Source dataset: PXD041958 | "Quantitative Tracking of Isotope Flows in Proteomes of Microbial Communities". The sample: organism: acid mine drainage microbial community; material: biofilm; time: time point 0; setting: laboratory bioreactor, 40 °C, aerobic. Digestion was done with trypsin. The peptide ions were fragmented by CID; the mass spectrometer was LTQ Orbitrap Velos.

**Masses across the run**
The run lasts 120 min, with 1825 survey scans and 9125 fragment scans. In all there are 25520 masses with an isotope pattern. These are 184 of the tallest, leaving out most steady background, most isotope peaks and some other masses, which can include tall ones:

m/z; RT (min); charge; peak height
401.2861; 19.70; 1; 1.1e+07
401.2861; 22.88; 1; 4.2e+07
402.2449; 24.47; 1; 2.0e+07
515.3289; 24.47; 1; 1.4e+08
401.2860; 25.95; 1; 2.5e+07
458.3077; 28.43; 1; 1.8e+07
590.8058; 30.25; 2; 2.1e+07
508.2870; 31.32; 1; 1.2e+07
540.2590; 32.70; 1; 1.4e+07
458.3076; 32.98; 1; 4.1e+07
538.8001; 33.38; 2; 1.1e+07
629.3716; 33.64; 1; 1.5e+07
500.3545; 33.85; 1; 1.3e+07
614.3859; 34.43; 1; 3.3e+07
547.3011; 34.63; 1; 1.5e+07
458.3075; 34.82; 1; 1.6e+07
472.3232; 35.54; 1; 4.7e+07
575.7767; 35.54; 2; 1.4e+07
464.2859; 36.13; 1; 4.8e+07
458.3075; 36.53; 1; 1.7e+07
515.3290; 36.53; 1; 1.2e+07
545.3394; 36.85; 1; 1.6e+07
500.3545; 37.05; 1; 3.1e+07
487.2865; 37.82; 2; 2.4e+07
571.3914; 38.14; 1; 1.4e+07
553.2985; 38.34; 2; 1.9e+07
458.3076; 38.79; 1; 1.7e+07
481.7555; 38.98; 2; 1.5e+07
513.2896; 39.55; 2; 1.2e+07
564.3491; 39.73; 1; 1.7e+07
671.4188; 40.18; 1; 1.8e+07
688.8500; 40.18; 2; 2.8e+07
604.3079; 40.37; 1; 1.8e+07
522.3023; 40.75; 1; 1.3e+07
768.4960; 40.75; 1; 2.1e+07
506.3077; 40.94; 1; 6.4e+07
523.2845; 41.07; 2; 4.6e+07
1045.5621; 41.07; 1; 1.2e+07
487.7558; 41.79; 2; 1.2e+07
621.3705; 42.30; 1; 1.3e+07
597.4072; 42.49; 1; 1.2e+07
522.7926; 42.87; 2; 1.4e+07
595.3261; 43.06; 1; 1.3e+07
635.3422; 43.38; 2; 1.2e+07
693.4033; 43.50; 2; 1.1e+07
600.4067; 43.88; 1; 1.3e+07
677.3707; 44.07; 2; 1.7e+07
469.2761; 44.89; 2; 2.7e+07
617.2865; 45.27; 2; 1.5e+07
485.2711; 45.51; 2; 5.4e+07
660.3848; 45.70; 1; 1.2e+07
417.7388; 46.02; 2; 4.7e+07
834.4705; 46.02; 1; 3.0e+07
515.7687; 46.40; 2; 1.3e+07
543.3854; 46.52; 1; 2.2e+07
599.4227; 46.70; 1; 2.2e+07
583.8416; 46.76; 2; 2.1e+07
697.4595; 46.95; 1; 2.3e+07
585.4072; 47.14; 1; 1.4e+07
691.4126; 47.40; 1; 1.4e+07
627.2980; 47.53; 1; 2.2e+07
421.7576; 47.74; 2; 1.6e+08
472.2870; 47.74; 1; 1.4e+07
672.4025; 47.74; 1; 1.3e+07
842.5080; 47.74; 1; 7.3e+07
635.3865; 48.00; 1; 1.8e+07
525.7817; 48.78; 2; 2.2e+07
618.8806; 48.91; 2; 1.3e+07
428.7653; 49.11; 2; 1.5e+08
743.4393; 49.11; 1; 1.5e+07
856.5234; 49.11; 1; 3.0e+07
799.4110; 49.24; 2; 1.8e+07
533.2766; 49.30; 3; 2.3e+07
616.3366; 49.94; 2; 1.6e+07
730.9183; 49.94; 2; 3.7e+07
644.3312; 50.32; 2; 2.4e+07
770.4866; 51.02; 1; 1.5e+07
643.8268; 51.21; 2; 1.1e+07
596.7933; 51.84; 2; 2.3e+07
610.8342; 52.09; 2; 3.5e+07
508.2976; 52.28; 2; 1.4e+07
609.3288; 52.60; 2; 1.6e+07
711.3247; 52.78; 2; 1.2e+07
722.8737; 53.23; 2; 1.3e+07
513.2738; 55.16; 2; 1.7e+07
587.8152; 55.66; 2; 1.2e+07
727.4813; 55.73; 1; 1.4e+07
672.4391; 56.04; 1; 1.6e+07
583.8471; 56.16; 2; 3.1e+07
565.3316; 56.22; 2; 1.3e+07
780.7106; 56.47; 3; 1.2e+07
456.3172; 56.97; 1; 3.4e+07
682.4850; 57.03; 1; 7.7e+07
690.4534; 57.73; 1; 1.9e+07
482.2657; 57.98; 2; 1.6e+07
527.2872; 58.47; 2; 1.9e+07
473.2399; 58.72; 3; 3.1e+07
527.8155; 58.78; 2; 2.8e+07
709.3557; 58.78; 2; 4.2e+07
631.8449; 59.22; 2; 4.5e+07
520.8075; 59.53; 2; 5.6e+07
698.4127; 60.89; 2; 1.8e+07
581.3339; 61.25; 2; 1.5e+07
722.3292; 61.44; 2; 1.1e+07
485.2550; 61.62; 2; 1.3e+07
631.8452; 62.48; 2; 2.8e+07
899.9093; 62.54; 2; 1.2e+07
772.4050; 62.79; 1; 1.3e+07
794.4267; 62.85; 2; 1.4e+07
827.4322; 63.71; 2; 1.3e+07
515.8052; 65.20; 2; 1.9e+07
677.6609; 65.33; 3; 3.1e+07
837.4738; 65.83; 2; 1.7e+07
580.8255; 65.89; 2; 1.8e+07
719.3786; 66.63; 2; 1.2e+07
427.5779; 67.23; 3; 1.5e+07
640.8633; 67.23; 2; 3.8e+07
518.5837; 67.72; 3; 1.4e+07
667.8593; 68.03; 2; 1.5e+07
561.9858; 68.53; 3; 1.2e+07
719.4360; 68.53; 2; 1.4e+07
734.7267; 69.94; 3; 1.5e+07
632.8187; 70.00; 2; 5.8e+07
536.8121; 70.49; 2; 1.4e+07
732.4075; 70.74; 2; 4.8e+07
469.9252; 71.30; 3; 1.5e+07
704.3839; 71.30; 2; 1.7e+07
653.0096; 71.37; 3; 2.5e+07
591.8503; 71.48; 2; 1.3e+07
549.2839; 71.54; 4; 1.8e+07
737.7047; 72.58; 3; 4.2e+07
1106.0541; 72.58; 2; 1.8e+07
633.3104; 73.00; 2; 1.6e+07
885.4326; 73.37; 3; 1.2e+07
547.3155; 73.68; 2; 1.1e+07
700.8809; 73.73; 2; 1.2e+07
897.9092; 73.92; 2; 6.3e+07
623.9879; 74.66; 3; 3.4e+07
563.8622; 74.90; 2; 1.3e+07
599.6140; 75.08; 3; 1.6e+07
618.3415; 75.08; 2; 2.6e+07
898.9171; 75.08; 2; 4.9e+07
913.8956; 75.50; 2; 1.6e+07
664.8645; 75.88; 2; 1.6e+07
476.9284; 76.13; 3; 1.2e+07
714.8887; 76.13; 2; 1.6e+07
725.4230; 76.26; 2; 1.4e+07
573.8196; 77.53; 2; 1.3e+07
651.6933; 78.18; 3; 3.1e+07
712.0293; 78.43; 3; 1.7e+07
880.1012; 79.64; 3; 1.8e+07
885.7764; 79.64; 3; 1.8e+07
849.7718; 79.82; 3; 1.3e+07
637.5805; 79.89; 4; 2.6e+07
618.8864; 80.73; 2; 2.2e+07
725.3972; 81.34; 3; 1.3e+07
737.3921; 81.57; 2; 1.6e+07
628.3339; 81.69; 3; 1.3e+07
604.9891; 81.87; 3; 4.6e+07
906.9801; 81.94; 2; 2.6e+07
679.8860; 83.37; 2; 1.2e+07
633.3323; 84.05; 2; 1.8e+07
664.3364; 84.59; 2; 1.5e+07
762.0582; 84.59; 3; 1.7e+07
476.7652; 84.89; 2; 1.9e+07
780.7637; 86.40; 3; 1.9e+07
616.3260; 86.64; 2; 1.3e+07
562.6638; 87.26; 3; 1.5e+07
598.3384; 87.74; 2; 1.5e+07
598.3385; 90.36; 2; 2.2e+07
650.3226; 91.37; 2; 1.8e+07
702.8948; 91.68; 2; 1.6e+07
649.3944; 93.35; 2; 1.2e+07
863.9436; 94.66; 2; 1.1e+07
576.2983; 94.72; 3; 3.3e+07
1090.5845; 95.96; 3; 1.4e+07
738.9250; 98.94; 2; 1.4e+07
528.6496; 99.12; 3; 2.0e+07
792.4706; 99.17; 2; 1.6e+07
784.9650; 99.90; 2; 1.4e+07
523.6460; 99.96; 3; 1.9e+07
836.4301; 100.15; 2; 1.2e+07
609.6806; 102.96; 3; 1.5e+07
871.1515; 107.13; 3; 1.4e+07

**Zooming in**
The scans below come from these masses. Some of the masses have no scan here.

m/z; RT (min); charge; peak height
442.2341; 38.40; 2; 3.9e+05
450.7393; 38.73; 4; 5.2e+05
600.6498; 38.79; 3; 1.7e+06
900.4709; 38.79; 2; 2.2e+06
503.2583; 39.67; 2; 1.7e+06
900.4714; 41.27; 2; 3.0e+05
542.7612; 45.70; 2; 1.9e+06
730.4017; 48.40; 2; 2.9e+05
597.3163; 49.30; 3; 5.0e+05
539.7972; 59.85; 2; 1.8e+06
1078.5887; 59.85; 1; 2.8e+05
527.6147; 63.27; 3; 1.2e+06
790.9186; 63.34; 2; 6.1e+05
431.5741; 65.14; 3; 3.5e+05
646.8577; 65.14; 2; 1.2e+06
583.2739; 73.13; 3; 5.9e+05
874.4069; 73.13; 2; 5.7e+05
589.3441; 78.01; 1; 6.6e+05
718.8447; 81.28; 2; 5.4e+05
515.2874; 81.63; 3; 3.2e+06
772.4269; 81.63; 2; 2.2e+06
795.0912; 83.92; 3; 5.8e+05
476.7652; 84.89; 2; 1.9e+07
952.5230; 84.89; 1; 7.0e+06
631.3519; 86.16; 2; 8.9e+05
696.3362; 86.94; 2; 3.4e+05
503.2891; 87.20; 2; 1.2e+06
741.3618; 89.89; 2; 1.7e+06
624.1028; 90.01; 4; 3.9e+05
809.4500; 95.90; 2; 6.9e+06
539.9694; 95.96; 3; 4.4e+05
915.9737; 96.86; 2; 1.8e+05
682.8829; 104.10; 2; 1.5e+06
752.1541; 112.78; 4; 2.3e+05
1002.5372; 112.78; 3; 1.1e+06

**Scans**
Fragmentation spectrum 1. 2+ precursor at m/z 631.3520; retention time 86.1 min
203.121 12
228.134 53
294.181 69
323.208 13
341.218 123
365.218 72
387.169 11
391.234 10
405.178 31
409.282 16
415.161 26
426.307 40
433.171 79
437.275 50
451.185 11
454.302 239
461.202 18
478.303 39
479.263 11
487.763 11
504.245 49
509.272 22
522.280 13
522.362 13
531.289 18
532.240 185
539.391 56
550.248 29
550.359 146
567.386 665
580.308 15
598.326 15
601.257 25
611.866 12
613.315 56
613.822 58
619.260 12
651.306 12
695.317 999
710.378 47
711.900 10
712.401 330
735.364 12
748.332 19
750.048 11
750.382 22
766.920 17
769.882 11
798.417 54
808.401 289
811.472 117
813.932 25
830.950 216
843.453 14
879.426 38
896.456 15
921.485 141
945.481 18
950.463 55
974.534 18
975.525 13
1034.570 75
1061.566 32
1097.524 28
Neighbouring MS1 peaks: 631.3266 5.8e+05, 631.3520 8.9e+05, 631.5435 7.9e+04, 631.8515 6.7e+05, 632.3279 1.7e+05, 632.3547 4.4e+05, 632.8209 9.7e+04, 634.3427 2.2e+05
Assigned peaks: y5 (695.32), y6 +I (808.40), y7 +L (921.49), y8 +L (1034.57), b2 +LN (228.13), b3 +L (341.22), b4 +L (454.30), b5 +I (567.39), y8-NH3^2 (509.27), b3-H2O (323.21), b4-NH3 (437.28), b5-NH3 (550.36), a4 (426.31), a5 (539.39)
Suggested sequence: LNLLIPEMYR (confidence 90%)

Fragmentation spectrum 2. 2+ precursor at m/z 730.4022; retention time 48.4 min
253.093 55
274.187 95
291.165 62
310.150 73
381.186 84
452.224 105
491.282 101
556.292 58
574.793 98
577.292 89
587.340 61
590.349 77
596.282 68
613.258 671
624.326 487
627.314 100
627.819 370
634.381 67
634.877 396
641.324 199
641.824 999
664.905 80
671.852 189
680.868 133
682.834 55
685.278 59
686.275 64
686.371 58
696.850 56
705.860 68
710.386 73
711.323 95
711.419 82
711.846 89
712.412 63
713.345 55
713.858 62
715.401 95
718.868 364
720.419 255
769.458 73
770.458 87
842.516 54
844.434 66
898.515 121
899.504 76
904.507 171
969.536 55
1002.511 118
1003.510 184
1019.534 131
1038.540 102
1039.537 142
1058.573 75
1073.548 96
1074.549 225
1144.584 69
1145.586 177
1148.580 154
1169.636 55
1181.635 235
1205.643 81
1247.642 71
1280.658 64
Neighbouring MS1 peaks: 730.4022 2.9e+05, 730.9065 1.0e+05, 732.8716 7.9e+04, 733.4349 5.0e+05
Assigned peaks: y3 +GSK (291.17), y5 +SI (491.28), y6 +V (590.35), y9 +GKE (904.51), y10 +D (1019.53), y11 +E (1148.58), y11^2 (574.79), y12 +V (1247.64), y12^2 (624.33), y13^2 +L (680.87), b5 (556.29), b11 (1169.64), y10-NH3 (1002.51), b10-H2O (1038.54), b10-NH3 (1039.54)
Suggested sequence: VLVEDGKEVSIGSK (confidence 99%)

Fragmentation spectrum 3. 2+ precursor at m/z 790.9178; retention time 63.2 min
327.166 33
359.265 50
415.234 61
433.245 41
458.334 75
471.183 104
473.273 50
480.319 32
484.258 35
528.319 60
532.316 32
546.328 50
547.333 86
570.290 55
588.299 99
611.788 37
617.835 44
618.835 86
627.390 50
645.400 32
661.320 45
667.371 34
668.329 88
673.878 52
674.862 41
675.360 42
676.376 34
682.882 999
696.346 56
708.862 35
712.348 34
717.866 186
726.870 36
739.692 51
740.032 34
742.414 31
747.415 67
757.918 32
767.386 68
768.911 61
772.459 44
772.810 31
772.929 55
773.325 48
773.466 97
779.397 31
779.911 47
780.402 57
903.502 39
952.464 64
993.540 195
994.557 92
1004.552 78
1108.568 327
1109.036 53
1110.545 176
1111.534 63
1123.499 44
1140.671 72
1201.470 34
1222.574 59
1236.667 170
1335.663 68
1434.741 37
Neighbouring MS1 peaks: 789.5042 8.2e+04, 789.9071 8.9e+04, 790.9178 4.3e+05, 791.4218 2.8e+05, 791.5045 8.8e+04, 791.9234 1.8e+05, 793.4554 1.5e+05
Assigned peaks: y3 +IVK (359.27), y4 +V (458.33), y8 (993.54), y9 +D (1108.57), y10 +K (1236.67), y10^2 (618.84), y11^2 +K (682.88), b4 (473.27), b5 +D (588.30), b9 (1123.50), b10 +V (1222.57), b10^2 (611.79), b11 +I (1335.66), b11^2 (668.33), b12^2 +V (717.87), y11-H2O^2 (673.88), b3-H2O (327.17), b5-H2O (570.29), b12-H2O^2 (708.86)
Suggested sequence: TDKKDGYWEVIVK (confidence 99%)

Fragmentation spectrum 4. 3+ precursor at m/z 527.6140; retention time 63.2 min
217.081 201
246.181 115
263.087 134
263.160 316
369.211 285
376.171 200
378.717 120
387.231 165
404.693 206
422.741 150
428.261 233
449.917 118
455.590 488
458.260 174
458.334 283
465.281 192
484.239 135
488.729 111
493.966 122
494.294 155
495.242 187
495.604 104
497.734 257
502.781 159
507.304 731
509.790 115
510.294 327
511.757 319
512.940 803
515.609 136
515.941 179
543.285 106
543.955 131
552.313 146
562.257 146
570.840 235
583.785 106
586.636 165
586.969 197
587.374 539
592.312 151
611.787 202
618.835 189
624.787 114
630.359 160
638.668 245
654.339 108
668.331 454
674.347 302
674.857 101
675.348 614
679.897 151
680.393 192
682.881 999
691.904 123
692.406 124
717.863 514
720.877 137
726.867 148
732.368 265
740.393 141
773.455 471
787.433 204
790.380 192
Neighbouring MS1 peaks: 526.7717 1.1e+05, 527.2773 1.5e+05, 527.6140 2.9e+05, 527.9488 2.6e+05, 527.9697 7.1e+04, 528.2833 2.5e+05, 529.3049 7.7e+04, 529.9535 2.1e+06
The same neutral mass as scan 3, at another charge and at about the same time. Shared peaks include that scan's b10^2, b11^2, b12^2, y4, y10^2 and y11^2.
Assigned peaks: y2 +VK (246.18), y4 +VI (458.33), y5 +E (587.37), y6 +W (773.46), y6^2 (387.23), y10^2 (618.84), y11^2 +K (682.88), y11^3 (455.59), y12^2 +D (740.39), b2 +TD (217.08), b7^2 (404.69), b8^2 +W (497.73), b9^2 +E (562.26), b10^2 +V (611.79), b11^2 +I (668.33), b12^2 +V (717.86), y6-NH3^2 (378.72), b7-H2O (790.38), b8-H2O^2 (488.73)
Suggested sequence: TDKKDGYWEVIVK (confidence 99%)

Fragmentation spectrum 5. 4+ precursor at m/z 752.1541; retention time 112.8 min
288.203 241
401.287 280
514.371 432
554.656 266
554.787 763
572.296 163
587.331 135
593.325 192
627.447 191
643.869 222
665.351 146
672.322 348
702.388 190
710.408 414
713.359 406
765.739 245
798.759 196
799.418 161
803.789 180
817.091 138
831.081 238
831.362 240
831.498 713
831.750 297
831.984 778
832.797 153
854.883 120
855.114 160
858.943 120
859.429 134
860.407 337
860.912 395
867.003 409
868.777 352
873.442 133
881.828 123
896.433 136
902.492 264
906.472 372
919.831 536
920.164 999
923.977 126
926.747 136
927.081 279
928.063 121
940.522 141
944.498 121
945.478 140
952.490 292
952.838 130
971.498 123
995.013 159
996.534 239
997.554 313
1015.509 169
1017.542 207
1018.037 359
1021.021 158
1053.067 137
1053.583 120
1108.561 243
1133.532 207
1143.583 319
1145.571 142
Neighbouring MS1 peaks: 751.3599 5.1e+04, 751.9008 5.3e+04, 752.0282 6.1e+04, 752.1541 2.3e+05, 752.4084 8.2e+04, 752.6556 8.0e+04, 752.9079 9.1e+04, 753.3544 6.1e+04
Assigned peaks: y2 +LR (288.20), y3 +L (401.29), y4 +L (514.37), y5 +L (627.45), y15^3 (554.66), y16^2 +A (867.00), y17^2 +F (940.52), y19^2 +GG (997.55), y22^3 +GDE (765.74), y23^3 +V (798.76), y26^3 +PTL (902.49), b7 (710.41), y20-H2O^2 (1053.07), b6-H2O (593.33)
Suggested sequence: EGLPTLVGDEGGFAPSLASHEEAILLLLR with an M+1 precursor (confidence 90%)

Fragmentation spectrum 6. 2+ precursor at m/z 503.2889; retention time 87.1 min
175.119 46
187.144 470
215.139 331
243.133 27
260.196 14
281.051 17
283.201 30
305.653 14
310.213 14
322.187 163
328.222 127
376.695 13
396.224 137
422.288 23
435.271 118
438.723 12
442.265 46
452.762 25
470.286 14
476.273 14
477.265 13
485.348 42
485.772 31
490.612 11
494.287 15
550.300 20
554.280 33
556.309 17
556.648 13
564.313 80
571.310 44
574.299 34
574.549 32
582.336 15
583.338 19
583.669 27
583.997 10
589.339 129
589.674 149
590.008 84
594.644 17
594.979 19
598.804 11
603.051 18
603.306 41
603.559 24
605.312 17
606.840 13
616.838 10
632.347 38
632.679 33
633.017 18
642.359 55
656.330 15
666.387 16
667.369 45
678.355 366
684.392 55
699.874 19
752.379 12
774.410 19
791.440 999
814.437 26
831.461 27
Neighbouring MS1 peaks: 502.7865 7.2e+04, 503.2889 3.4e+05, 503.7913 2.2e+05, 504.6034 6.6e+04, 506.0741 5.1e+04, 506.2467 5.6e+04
Assigned peaks: y1 +R (175.12), y2 +F (322.19), y3 +I (435.27), y4 +E (564.31), y5 +N (678.36), y6 +L (791.44), y6^2 (396.22), y7^2 +L (452.76), b2 +TL (215.14), b3 +L (328.22), b4 +N (442.27), b5 +E (571.31), b6 +I (684.39), b7 +F (831.46), y6-NH3 (774.41), b3-H2O (310.21), b5-NH3 (554.28), b6-H2O (666.39), b6-NH3 (667.37), b7-NH3 (814.44), a2 (187.14), parent-H2O^2 (494.29), internal-EI (243.13)
Suggested sequence: TLLNEIFR (confidence 99%)

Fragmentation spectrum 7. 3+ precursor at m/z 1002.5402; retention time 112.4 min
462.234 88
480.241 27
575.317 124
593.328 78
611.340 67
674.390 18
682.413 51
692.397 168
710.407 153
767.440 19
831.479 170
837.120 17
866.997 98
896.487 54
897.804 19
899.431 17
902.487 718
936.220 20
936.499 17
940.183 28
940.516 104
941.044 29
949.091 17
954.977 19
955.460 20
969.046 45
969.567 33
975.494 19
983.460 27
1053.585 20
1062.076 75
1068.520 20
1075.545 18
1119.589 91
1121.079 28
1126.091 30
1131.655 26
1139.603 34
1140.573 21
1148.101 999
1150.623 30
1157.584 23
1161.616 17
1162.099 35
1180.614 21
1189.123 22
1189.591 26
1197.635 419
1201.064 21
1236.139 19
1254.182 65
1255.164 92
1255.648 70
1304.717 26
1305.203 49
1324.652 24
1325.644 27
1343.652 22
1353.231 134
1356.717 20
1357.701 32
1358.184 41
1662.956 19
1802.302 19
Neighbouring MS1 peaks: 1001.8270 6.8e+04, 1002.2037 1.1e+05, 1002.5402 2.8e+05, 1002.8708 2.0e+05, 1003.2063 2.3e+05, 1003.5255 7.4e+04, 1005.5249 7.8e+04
Assigned peaks: y15^2 (831.48), y16^2 +A (867.00), y18^2 +GF (969.05), y20^2 +EG (1062.08), y21^2 +D (1119.59), y22^2 +G (1148.10), y23^2 +V (1197.64), y24^2 +L (1254.18), y25^2 +T (1304.72), y26^2 +P (1353.23), y26^3 (902.49), y27^3 +L (940.18), b6 (611.34), b7 +V (710.41), b11 (1068.52), b14 +GFA (1343.65), b24^2 (1189.59), y12-NH3^2 (674.39), y23-NH3^2 (1189.12), b5-H2O (480.24), b6-H2O (593.33), b7-H2O (692.40), b14-H2O (1325.64), a7 (682.41), y27^3+i (940.52)
Suggested sequence: EGLPTLVGDEGGFAPSLASHEEAILLLLR with an M+1 precursor (confidence 90%)

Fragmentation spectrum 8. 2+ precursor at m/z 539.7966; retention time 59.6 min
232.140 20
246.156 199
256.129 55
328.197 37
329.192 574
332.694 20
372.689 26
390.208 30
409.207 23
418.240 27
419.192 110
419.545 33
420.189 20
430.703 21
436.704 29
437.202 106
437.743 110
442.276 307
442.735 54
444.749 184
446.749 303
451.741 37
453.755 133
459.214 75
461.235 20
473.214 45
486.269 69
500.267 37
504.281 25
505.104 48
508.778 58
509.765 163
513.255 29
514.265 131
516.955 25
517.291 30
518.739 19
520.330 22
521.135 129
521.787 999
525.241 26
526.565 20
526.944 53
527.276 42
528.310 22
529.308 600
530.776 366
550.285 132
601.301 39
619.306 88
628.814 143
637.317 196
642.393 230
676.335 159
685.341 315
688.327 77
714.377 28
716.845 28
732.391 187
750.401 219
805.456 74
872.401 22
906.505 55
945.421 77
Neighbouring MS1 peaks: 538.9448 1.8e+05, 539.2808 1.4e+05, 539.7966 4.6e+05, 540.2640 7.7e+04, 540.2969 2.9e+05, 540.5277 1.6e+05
Assigned peaks: y2 +GR (232.14), y3 +P (329.19), y4 +L (442.28), y5 +S (529.31), y6 +I (642.39), y7 +Y (805.46), y8 +T (906.51), y8^2 (453.76), y9^2 +T (504.28), b4 (437.20), b5 +I (550.29), b6 +S (637.32), b7 +L (750.40), y8-H2O^2 (444.75), b3-H2O (256.13), b4-H2O (419.19), b6-H2O (619.31), b7-H2O (732.39), a4 (409.21)
Suggested sequence: ATTYISLPGR (confidence 99%)

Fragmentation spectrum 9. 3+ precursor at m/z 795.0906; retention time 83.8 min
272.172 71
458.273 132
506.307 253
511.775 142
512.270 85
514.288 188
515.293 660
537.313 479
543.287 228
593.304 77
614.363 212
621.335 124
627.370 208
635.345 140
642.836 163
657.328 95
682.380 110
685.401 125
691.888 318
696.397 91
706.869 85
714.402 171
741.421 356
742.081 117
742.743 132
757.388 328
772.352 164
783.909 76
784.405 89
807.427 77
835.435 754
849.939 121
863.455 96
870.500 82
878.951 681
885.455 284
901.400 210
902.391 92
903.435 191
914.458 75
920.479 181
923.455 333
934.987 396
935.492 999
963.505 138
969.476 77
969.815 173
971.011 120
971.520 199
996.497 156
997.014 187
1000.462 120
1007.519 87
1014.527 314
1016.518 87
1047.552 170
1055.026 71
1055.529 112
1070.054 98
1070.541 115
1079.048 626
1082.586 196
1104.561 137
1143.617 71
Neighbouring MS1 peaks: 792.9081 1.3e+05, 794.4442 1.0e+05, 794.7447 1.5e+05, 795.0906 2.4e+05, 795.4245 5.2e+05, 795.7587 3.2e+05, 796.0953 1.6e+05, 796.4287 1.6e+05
Assigned peaks: y2 +PR (272.17), y4 +SV (458.27), y5 +G (515.29), y6 +V (614.36), y7 +A (685.40), y10^2 +HQ[+0.9840]A (511.78), y11^2 +Y (593.30), y12^2 +V (642.84), y13^2 +Q (706.87), y14^2 +T (757.39), y16^2 +GV (835.44), y17^2 +S (878.95), y18^2 +L (935.49), y19^2 +A (971.01), y20^2 +S (1014.53), y21^2 +E (1079.05), b5 (514.29), b6 +L (627.37), b7 +S (714.40), b9 +GV (870.50), b16^2 (849.94), b17^2 +A (885.46), b18^2 +V (934.99), b19^2 +G (963.51), y21-H2O^2 (1070.05), y21-NH3^2 (1070.54), b7-H2O (696.40), b21-H2O^2 (1047.55), y19^2+i (971.52)
Suggested sequence: ILESALSGVTQVYHQ[+0.9840]AAVGSVPR (confidence 95%)

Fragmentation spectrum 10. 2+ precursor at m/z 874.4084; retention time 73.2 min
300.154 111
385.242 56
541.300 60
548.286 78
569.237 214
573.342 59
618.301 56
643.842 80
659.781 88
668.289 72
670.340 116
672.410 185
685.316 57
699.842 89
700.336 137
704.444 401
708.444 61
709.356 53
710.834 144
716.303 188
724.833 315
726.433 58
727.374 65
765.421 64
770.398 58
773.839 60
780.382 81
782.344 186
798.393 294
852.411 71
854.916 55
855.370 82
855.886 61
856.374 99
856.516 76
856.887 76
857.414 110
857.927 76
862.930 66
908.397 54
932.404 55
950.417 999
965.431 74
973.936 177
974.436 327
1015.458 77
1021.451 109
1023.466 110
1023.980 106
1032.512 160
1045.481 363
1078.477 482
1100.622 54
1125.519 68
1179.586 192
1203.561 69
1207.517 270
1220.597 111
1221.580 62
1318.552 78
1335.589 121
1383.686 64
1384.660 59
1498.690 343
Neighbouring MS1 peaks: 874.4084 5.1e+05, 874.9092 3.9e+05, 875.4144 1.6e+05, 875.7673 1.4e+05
Assigned peaks: y5 (569.24), y6 +F (716.30), y8 +PH (950.42), y9 +A (1021.45), y10 +G (1078.48), y11 +E (1207.52), y12 +Q (1335.59), y12^2 (668.29), y13^2 +I (724.83), y14^2 +D (782.34), b3 +ALD (300.15), b5 +IQ (541.30), b6 +E (670.34), b7 +G (727.37), b8 +A (798.39), b10 +PH (1032.51), b11 +F (1179.59), b13 +GF (1383.69), b14 +D (1498.69), y8-H2O (932.40), y12-NH3 (1318.55), y12-NH3^2 (659.78), y14-NH3^2 (773.84), b7-H2O (709.36), b8-H2O (780.38), a8 (770.40)
Suggested sequence: ALDIQEGAPHFGFDCK (confidence 99%)

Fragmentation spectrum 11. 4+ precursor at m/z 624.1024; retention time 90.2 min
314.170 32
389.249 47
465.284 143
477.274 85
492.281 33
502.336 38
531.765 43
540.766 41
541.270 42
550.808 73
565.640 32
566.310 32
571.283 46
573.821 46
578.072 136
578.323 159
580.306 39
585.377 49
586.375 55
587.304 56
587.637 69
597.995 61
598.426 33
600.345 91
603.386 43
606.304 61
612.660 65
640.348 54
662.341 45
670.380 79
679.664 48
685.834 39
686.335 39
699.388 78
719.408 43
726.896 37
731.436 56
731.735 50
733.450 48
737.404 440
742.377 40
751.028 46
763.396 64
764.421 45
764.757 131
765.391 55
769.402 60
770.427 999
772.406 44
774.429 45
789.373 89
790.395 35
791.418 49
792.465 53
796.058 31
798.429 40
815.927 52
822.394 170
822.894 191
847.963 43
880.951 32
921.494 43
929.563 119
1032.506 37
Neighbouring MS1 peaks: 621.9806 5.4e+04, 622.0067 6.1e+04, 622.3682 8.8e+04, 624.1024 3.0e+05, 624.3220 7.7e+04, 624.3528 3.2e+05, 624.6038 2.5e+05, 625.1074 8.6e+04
Assigned peaks: nothing assigned
Suggested sequence: no peptide assigned

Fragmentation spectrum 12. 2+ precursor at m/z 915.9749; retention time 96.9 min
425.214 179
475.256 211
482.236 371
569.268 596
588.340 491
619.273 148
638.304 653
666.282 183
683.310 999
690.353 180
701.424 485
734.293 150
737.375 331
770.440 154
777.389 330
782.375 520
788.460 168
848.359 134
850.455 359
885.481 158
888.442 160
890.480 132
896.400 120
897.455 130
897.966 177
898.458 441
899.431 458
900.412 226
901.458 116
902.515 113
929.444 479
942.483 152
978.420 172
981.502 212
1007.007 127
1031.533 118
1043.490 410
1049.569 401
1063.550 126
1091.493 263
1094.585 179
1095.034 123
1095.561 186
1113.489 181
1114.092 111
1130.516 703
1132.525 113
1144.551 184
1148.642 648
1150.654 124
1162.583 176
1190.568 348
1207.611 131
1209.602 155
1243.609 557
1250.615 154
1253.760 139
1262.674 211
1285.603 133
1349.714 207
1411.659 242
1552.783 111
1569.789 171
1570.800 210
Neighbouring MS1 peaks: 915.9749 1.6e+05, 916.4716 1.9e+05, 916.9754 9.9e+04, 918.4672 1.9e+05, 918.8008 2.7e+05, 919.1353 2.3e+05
Assigned peaks: y3 +YSR (425.21), y4 +G (482.24), y5 +S (569.27), y6 +N (683.31), y7 +V (782.38), y8 +F (929.44), y9 +N (1043.49), y10 +S (1130.52), y11 +L (1243.61), b5 (588.34), b6 +L (701.42), b7 +S (788.46), b9 +NF (1049.57), b10 +V (1148.64), b11 +N (1262.67), b12 +S (1349.71), b14 +GY (1569.79), y6-NH3 (666.28), y10-NH3 (1113.49), b7-H2O (770.44), b8-NH3 (885.48), b14-NH3 (1552.78), internal-IDFV (475.26), b14+i (1570.80)
Suggested sequence: IIDFVLSNFVNSGYSR (confidence 99%)

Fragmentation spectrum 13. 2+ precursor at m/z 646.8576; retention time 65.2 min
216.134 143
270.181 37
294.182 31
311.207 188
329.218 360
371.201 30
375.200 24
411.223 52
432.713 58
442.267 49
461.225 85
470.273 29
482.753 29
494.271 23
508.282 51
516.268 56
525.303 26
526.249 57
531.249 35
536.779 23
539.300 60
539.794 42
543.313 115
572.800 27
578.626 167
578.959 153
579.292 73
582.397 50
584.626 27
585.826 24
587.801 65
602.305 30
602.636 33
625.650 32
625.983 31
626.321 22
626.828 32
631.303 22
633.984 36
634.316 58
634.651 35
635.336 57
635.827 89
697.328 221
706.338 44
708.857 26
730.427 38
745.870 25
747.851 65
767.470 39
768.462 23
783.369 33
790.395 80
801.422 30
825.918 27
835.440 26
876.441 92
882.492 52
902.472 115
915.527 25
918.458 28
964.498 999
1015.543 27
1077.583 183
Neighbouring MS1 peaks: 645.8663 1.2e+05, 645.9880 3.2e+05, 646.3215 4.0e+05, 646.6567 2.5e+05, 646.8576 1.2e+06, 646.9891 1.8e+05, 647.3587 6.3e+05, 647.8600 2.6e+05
Assigned peaks: y3 +YTK (411.22), y4 +D (526.25), y8 (964.50), y8^2 (482.75), y9 +I (1077.58), y9^2 (539.30), b2 +SK (216.13), b3 +I (329.22), b5^2 +PL (270.18), b7 +ID (767.47), b8 +D (882.49), b3-H2O (311.21)
Suggested sequence: SKIPLIDDYTK (confidence 98%)

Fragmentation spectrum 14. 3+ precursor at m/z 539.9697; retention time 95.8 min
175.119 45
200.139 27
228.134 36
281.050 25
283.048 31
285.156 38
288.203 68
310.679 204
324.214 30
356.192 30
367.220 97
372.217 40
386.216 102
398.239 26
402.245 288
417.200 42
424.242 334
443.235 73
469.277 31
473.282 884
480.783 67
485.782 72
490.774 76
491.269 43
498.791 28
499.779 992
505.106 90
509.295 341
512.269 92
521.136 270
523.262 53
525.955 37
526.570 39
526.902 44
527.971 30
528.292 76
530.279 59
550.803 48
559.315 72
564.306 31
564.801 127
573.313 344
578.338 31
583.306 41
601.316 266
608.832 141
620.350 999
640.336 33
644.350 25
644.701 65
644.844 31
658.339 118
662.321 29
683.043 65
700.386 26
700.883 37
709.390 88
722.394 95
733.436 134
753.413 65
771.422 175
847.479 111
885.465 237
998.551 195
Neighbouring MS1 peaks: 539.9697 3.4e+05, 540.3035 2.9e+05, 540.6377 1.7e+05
Assigned peaks: y1 +R (175.12), y2 +I (288.20), y3 +N (402.25), y4 +A (473.28), y5 +F (620.35), y5^2 (310.68), y6 +L (733.44), y6^2 (367.22), y7 +N (847.48), y7^2 (424.24), y8^2 +I (480.78), y9^2 +G (509.30), y13^2 (709.39), b4 (417.20), b5 +L (530.28), b6 +A (601.32), b7 +G (658.34), b8 +I (771.42), b9 +N (885.47), b10 +L (998.55), y13-H2O^2 (700.39), y13-NH3^2 (700.88), b5-H2O (512.27), b6-H2O (583.31), b8-H2O (753.41), internal-IN-CO (200.14), internal-IN (228.13), internal-GIN (285.16), internal-AGIN (356.19), internal-GINL (398.24)
Suggested sequence: LSDTLAGINLFANIR (confidence 99%)

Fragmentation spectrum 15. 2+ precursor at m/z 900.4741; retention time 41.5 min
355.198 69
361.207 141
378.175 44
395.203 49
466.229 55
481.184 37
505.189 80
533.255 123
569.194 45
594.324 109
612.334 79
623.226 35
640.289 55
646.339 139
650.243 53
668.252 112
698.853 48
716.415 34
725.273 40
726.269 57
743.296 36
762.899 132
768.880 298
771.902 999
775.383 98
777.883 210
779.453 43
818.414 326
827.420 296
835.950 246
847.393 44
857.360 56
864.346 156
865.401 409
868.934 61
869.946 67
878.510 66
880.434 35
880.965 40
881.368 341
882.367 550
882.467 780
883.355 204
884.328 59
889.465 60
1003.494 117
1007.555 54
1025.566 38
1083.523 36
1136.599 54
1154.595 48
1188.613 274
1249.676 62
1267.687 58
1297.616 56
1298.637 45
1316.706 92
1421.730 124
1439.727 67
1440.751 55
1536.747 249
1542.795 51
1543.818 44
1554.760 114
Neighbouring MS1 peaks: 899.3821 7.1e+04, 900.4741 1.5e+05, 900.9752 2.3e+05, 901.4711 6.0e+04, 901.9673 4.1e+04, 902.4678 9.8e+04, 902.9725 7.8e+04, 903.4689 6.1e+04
Assigned peaks: y3 +DVK (361.21), y5 +GD (533.26), y6 +I (646.34), y7 +E (775.38), y9 +VE (1003.49), y11 +GK (1188.61), y12 +K (1316.71), y14 +PQ[+0.9840] (1542.80), y14^2 (771.90), y15^2 +K (835.95), b3 +EKP (355.20), b5 +Q[+0.9840]K (612.33), b9 (1025.57), b10 +E (1154.60), b11 +I (1267.69), b13 +GD (1439.73), b14 +D (1554.76), b14^2 (777.88), b15^2 +V (827.42), y14-H2O^2 (762.90), b4-H2O (466.23), b5-H2O (594.32), b8-H2O (878.51), b9-H2O (1007.56), b10-H2O (1136.60), b11-H2O (1249.68), b13-H2O (1421.73), b14-H2O (1536.75), b14-H2O^2 (768.88), b15-H2O^2 (818.41)
Suggested sequence: EKPQ[+0.9840]KGKVEEIGDDVK (confidence 98%)

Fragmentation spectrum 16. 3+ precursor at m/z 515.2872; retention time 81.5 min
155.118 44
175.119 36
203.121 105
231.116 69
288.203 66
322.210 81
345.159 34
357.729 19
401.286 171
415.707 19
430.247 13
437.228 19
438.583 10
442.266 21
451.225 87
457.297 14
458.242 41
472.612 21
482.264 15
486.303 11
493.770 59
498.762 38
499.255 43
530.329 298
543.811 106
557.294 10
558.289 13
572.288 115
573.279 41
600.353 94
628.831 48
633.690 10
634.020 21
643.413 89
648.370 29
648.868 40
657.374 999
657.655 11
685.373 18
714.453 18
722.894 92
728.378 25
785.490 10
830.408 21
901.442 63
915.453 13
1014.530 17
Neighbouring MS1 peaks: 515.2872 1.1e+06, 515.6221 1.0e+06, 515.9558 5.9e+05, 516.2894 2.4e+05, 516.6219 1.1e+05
Assigned peaks: y1 +R (175.12), y2 +L (288.20), y3 +I (401.29), y4 +E (530.33), y5 +L (643.41), y5^2 (322.21), y6 +A (714.45), y6^2 (357.73), y9^2 +DKE (543.81), y10^2 +L (600.35), y11^2 +N (657.37), y11^3 (438.58), y12^2 +M (722.89), y12^3 (482.26), b2 +VM (231.12), b3 +N (345.16), b4 +L (458.24), b7 +DKE (830.41), b7^2 (415.71), b8 +A (901.44), b8^2 (451.23), b9 +L (1014.53), b10^2 +E (572.29), b11^2 +I (628.83), b12^2 +L (685.37), y11-H2O^2 (648.37), b9-H2O^2 (498.76), b9-NH3^2 (499.26), a2 (203.12), a4 (430.25), internal-KEAL (442.27), y11-H2O^2+i (648.87)
Suggested sequence: VMNLDKEALEILR (confidence 99%)

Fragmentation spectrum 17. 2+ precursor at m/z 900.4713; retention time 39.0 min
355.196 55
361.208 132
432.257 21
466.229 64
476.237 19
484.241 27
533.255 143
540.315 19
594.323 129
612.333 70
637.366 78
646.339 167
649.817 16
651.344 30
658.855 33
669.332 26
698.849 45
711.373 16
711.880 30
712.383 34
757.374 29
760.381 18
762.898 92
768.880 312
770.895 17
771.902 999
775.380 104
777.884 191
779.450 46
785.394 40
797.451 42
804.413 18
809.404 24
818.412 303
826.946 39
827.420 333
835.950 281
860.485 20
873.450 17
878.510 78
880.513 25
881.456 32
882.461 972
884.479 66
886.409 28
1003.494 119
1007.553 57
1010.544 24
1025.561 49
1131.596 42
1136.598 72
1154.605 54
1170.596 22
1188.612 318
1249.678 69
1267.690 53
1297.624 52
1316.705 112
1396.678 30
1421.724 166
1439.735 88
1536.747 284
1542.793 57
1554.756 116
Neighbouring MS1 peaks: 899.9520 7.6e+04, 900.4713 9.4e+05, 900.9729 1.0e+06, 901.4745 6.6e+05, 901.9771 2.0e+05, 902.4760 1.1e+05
The same precursor as scan 15, but 2 min earlier. The peaks in common include that scan's y6, y7, y9, y11, y12, y14, y14^2 and y15^2.
Assigned peaks: y3 +DVK (361.21), y4 +D (476.24), y5 +G (533.26), y6 +I (646.34), y7 +E (775.38), y9 +VE (1003.49), y10 +K (1131.60), y11 +G (1188.61), y12 +K (1316.71), y12^2 (658.86), y14 +PQ[+0.9840] (1542.79), y14^2 (771.90), y15^2 +K (835.95), b3 +EKP (355.20), b4 +Q[+0.9840] (484.24), b5 +K (612.33), b7 +GK (797.45), b9 +VE (1025.56), b10 +E (1154.61), b11 +I (1267.69), b13 +GD (1439.74), b14 +D (1554.76), b14^2 (777.88), b15^2 +V (827.42), y7-H2O (757.37), y8-H2O (886.41), y11-H2O (1170.60), y14-H2O^2 (762.90), y15-H2O^2 (826.95), b4-H2O (466.23), b5-H2O (594.32), b6-H2O (651.34), b8-H2O (878.51), b9-H2O (1007.55), b10-H2O (1136.60), b11-H2O (1249.68), b13-H2O (1421.72), b13-H2O^2 (711.37), b14-H2O (1536.75), b14-H2O^2 (768.88), b15-H2O^2 (818.41), internal-PQ[+0.9840]KGK (540.32)
Suggested sequence: EKPQ[+0.9840]KGKVEEIGDDVK (confidence 98%)

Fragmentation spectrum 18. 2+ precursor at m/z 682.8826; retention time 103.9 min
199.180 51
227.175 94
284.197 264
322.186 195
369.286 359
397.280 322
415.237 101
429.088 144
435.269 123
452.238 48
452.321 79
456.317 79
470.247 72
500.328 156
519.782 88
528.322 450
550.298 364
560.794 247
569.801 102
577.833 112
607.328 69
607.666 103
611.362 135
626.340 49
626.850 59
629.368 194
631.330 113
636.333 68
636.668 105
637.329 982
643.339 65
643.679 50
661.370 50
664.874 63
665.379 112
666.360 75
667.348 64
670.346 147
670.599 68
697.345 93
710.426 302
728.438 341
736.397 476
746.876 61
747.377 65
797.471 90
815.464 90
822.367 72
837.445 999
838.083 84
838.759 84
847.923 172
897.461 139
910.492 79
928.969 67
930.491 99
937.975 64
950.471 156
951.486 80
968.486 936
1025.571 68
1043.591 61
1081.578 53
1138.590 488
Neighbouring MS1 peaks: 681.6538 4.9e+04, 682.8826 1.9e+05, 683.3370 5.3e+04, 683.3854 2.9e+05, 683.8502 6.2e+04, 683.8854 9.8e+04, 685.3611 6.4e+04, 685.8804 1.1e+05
Assigned peaks: y2 +FR (322.19), y3 +I (435.27), y4 +D (550.30), y5 +S (637.33), y6 +V (736.40), y7 +T (837.45), y8 +M (968.49), y9 +L (1081.58), y10 +G (1138.59), y10^2 (569.80), y11^2 +L (626.34), b2 +LL (227.18), b3 +G (284.20), b4 +L (397.28), b5 +M (528.32), b6 +T (629.37), b7 +V (728.44), b8 +S (815.46), b9 +D (930.49), y8-H2O (950.47), y10-H2O^2 (560.79), b6-H2O (611.36), b7-H2O (710.43), b10-H2O (1025.57), a2 (199.18), a4 (369.29), a5 (500.33), internal-LGLM (415.24)
Suggested sequence: LLGLMTVSDIFR (confidence 99%)

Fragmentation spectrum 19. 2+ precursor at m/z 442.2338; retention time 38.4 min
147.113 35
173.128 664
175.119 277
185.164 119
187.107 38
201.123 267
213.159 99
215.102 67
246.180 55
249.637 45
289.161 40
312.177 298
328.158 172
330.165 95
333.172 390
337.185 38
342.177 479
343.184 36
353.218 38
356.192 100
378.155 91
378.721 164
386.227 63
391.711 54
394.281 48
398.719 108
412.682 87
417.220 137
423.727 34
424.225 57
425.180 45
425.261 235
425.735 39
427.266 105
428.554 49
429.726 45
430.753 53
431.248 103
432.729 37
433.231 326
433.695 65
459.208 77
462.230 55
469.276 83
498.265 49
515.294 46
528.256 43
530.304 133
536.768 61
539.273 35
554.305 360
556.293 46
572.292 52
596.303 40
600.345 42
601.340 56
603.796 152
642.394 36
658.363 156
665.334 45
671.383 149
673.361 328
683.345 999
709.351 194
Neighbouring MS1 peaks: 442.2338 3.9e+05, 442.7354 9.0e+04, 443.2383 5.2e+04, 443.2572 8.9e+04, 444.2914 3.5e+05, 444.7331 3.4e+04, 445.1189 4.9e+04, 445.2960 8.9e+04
Assigned peaks: y1 +R (175.12), y2 +H (312.18), y3 +L (425.26), y4 +E (554.31), y5 +Q[+0.9840] (683.35), y5^2 (342.18), y6^2 +L (398.72), b2 +SL (201.12), b3 +Q[+0.9840] (330.17), b4 +E (459.21), b5 +L (572.29), b6 +H (709.35), y5-H2O (665.33), y5-H2O^2 (333.17), a2 (173.13), parent-H2O^2 (433.23)
Suggested sequence: SLQ[+0.9840]ELHR (confidence 99%)

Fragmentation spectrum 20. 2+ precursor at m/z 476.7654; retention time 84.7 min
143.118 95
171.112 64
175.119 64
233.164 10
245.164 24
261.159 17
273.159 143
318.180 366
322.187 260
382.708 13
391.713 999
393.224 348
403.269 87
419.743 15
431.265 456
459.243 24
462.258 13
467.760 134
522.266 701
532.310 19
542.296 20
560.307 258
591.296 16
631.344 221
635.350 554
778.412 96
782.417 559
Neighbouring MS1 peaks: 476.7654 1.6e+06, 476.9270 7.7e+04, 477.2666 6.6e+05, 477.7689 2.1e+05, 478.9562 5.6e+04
Assigned peaks: y1 +R (175.12), y2 +F (322.19), y3 +A (393.22), y4 +E (522.27), y5 +L (635.35), y6 +F (782.42), y6^2 (391.71), b2 +GL (171.11), b3 +F (318.18), b4 +L (431.27), b5 +E (560.31), b6 +A (631.34), b7 +F (778.41), y6-H2O^2 (382.71), b5-H2O (542.30), a2 (143.12), a4 (403.27), a5 (532.31), parent-H2O^2 (467.76), internal-LF-CO (233.16), internal-LF (261.16)
Suggested sequence: GLFLEAFR (confidence 99%)

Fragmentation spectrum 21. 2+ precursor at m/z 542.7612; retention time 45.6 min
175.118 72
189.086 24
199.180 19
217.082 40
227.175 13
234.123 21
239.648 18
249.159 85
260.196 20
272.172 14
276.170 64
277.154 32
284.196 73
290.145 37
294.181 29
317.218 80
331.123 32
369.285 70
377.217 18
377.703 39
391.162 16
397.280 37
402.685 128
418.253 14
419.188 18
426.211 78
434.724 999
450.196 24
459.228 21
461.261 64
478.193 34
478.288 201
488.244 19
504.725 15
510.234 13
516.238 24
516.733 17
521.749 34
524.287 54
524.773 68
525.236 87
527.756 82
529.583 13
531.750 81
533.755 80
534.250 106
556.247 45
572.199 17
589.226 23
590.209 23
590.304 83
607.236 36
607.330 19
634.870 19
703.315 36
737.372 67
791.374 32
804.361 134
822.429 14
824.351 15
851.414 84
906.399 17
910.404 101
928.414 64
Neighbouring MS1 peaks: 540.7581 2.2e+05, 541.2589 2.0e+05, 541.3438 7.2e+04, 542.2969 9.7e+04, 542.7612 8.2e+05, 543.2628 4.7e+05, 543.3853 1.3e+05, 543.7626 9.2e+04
Assigned peaks: y1 +R (175.12), y3 +FR (478.29), y4 +E (607.33), y5^2 +F (377.70), y6^2 +N (434.72), b2 +SE (217.08), b3 +N (331.12), b4 +F (478.19), b5 +E (607.24), b7 +FR (910.40), y3-NH3 (461.26), y4-NH3 (590.30), y5-NH3 (737.37), y6-NH3 (851.41), y6-NH3^2 (426.21), b5-H2O (589.23), b5-NH3 (590.21), a2 (189.09), a4 (450.20), parent-H2O^2 (533.76), parent-NH3^2 (534.25), internal-ENF (391.16)
Suggested sequence: SENFEFRR (confidence 98%)

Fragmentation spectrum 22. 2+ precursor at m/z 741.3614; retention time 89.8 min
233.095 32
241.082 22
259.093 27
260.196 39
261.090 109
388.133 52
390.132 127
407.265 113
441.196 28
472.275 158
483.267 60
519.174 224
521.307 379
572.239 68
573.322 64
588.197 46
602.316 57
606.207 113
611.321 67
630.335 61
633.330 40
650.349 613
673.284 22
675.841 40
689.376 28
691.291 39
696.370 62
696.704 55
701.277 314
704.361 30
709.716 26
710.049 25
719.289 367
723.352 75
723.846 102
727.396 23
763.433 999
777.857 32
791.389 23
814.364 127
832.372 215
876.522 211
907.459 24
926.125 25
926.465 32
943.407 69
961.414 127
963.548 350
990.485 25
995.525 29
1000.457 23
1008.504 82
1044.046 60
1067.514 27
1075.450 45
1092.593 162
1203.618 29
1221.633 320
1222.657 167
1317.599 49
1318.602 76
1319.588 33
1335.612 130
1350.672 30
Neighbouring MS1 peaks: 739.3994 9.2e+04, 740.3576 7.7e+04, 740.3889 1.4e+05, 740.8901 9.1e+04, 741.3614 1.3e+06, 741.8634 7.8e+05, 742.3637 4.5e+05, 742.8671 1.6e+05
Assigned peaks: y2 +IK (260.20), y3 +F (407.27), y4 +N (521.31), y5 +E (650.35), y6 +I (763.43), y7 +I (876.52), y8 +S (963.55), y9 +E (1092.59), y10 +E (1221.63), y10^2 (611.32), y11 +E (1350.67), y11^2 (675.84), b2 +ME (261.09), b3 +E (390.13), b4 +E (519.17), b5 +S (606.21), b6 +I (719.29), b7 +I (832.37), b8 +E (961.41), b9 +N (1075.45), b11 +FI (1335.61), y10-H2O (1203.62), y10-H2O^2 (602.32), b5-H2O (588.20), b6-H2O (701.28), b7-H2O (814.36), b8-H2O (943.41), b11-H2O (1317.60), a2 (233.10), a6 (691.29), internal-EE-H2O (241.08), internal-EE (259.09), internal-EEE (388.13), b11-H2O+i (1318.60)
Suggested sequence: MEEESIIENFIK (confidence 99%)

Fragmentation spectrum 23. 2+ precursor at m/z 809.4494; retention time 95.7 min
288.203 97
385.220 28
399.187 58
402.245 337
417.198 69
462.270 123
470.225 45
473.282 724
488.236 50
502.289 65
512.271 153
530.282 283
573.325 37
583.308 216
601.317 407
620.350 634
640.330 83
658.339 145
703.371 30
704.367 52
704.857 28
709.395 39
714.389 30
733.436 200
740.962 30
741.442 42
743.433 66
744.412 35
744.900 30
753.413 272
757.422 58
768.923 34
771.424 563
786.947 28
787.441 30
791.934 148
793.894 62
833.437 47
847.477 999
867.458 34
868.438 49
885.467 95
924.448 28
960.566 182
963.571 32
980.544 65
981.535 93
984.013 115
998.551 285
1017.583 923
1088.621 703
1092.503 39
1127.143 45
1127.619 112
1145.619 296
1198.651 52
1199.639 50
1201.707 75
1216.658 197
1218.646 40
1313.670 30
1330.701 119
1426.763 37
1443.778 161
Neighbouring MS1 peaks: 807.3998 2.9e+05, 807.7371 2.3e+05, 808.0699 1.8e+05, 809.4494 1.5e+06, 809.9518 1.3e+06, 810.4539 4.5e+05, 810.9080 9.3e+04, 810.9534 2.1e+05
Same neutral mass as scan 14, at another charge and at about the same time. Shared peaks include scan 14's b10, y2, y3, y4, y5, y6, y7 and y13^2.
Assigned peaks: y2 +IR (288.20), y3 +N (402.25), y4 +A (473.28), y5 +F (620.35), y6 +L (733.44), y7 +N (847.48), y8 +I (960.57), y9 +G (1017.58), y10 +A (1088.62), y11 +L (1201.71), y13^2 +DT (709.40), b4 (417.20), b5 +L (530.28), b6 +A (601.32), b7 +G (658.34), b8 +I (771.42), b9 +N (885.47), b10 +L (998.55), b11 +F (1145.62), b12 +A (1216.66), b13 +N (1330.70), b14 +I (1443.78), y3-NH3 (385.22), b4-H2O (399.19), b5-H2O (512.27), b6-H2O (583.31), b7-H2O (640.33), b8-H2O (753.41), b9-H2O (867.46), b9-NH3 (868.44), b10-H2O (980.54), b11-H2O (1127.62), b12-H2O (1198.65), b12-NH3 (1199.64), b13-NH3 (1313.67), b14-NH3 (1426.76), a5 (502.29), a6 (573.33), a8 (743.43)
Suggested sequence: LSDTLAGINLFANIR (confidence 99%)

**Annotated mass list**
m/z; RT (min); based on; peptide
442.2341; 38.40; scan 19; SLQ[+0.9840]ELHR
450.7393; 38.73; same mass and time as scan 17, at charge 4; EKPQ[+0.9840]KGKVEEIGDDVK
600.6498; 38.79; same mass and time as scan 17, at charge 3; EKPQ[+0.9840]KGKVEEIGDDVK
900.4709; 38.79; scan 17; EKPQ[+0.9840]KGKVEEIGDDVK
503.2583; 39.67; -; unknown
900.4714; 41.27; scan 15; EKPQ[+0.9840]KGKVEEIGDDVK
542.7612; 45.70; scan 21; SENFEFRR
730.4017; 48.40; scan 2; VLVEDGKEVSIGSK
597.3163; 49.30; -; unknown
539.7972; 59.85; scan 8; ATTYISLPGR
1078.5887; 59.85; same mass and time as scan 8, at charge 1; ATTYISLPGR
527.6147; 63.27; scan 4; TDKKDGYWEVIVK
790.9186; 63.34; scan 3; TDKKDGYWEVIVK
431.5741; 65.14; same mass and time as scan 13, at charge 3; SKIPLIDDYTK
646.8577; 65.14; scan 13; SKIPLIDDYTK
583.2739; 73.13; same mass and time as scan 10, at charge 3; ALDIQEGAPHFGFDCK
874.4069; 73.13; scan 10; ALDIQEGAPHFGFDCK
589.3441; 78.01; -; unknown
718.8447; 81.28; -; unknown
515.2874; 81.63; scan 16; VMNLDKEALEILR
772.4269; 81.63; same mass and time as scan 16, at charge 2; VMNLDKEALEILR
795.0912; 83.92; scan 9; ILESALSGVTQVYHQ[+0.9840]AAVGSVPR
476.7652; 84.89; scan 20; GLFLEAFR
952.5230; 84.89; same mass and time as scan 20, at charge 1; GLFLEAFR
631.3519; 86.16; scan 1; LNLLIPEMYR
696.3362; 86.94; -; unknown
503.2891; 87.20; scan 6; TLLNEIFR
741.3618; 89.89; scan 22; MEEESIIENFIK
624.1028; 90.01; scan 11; unknown
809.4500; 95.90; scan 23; LSDTLAGINLFANIR
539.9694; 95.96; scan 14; LSDTLAGINLFANIR
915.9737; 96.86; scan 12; IIDFVLSNFVNSGYSR
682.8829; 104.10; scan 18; LLGLMTVSDIFR
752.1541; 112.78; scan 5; EGLPTLVGDEGGFAPSLASHEEAILLLLR with an M+1 precursor
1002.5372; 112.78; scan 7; EGLPTLVGDEGGFAPSLASHEEAILLLLR with an M+1 precursor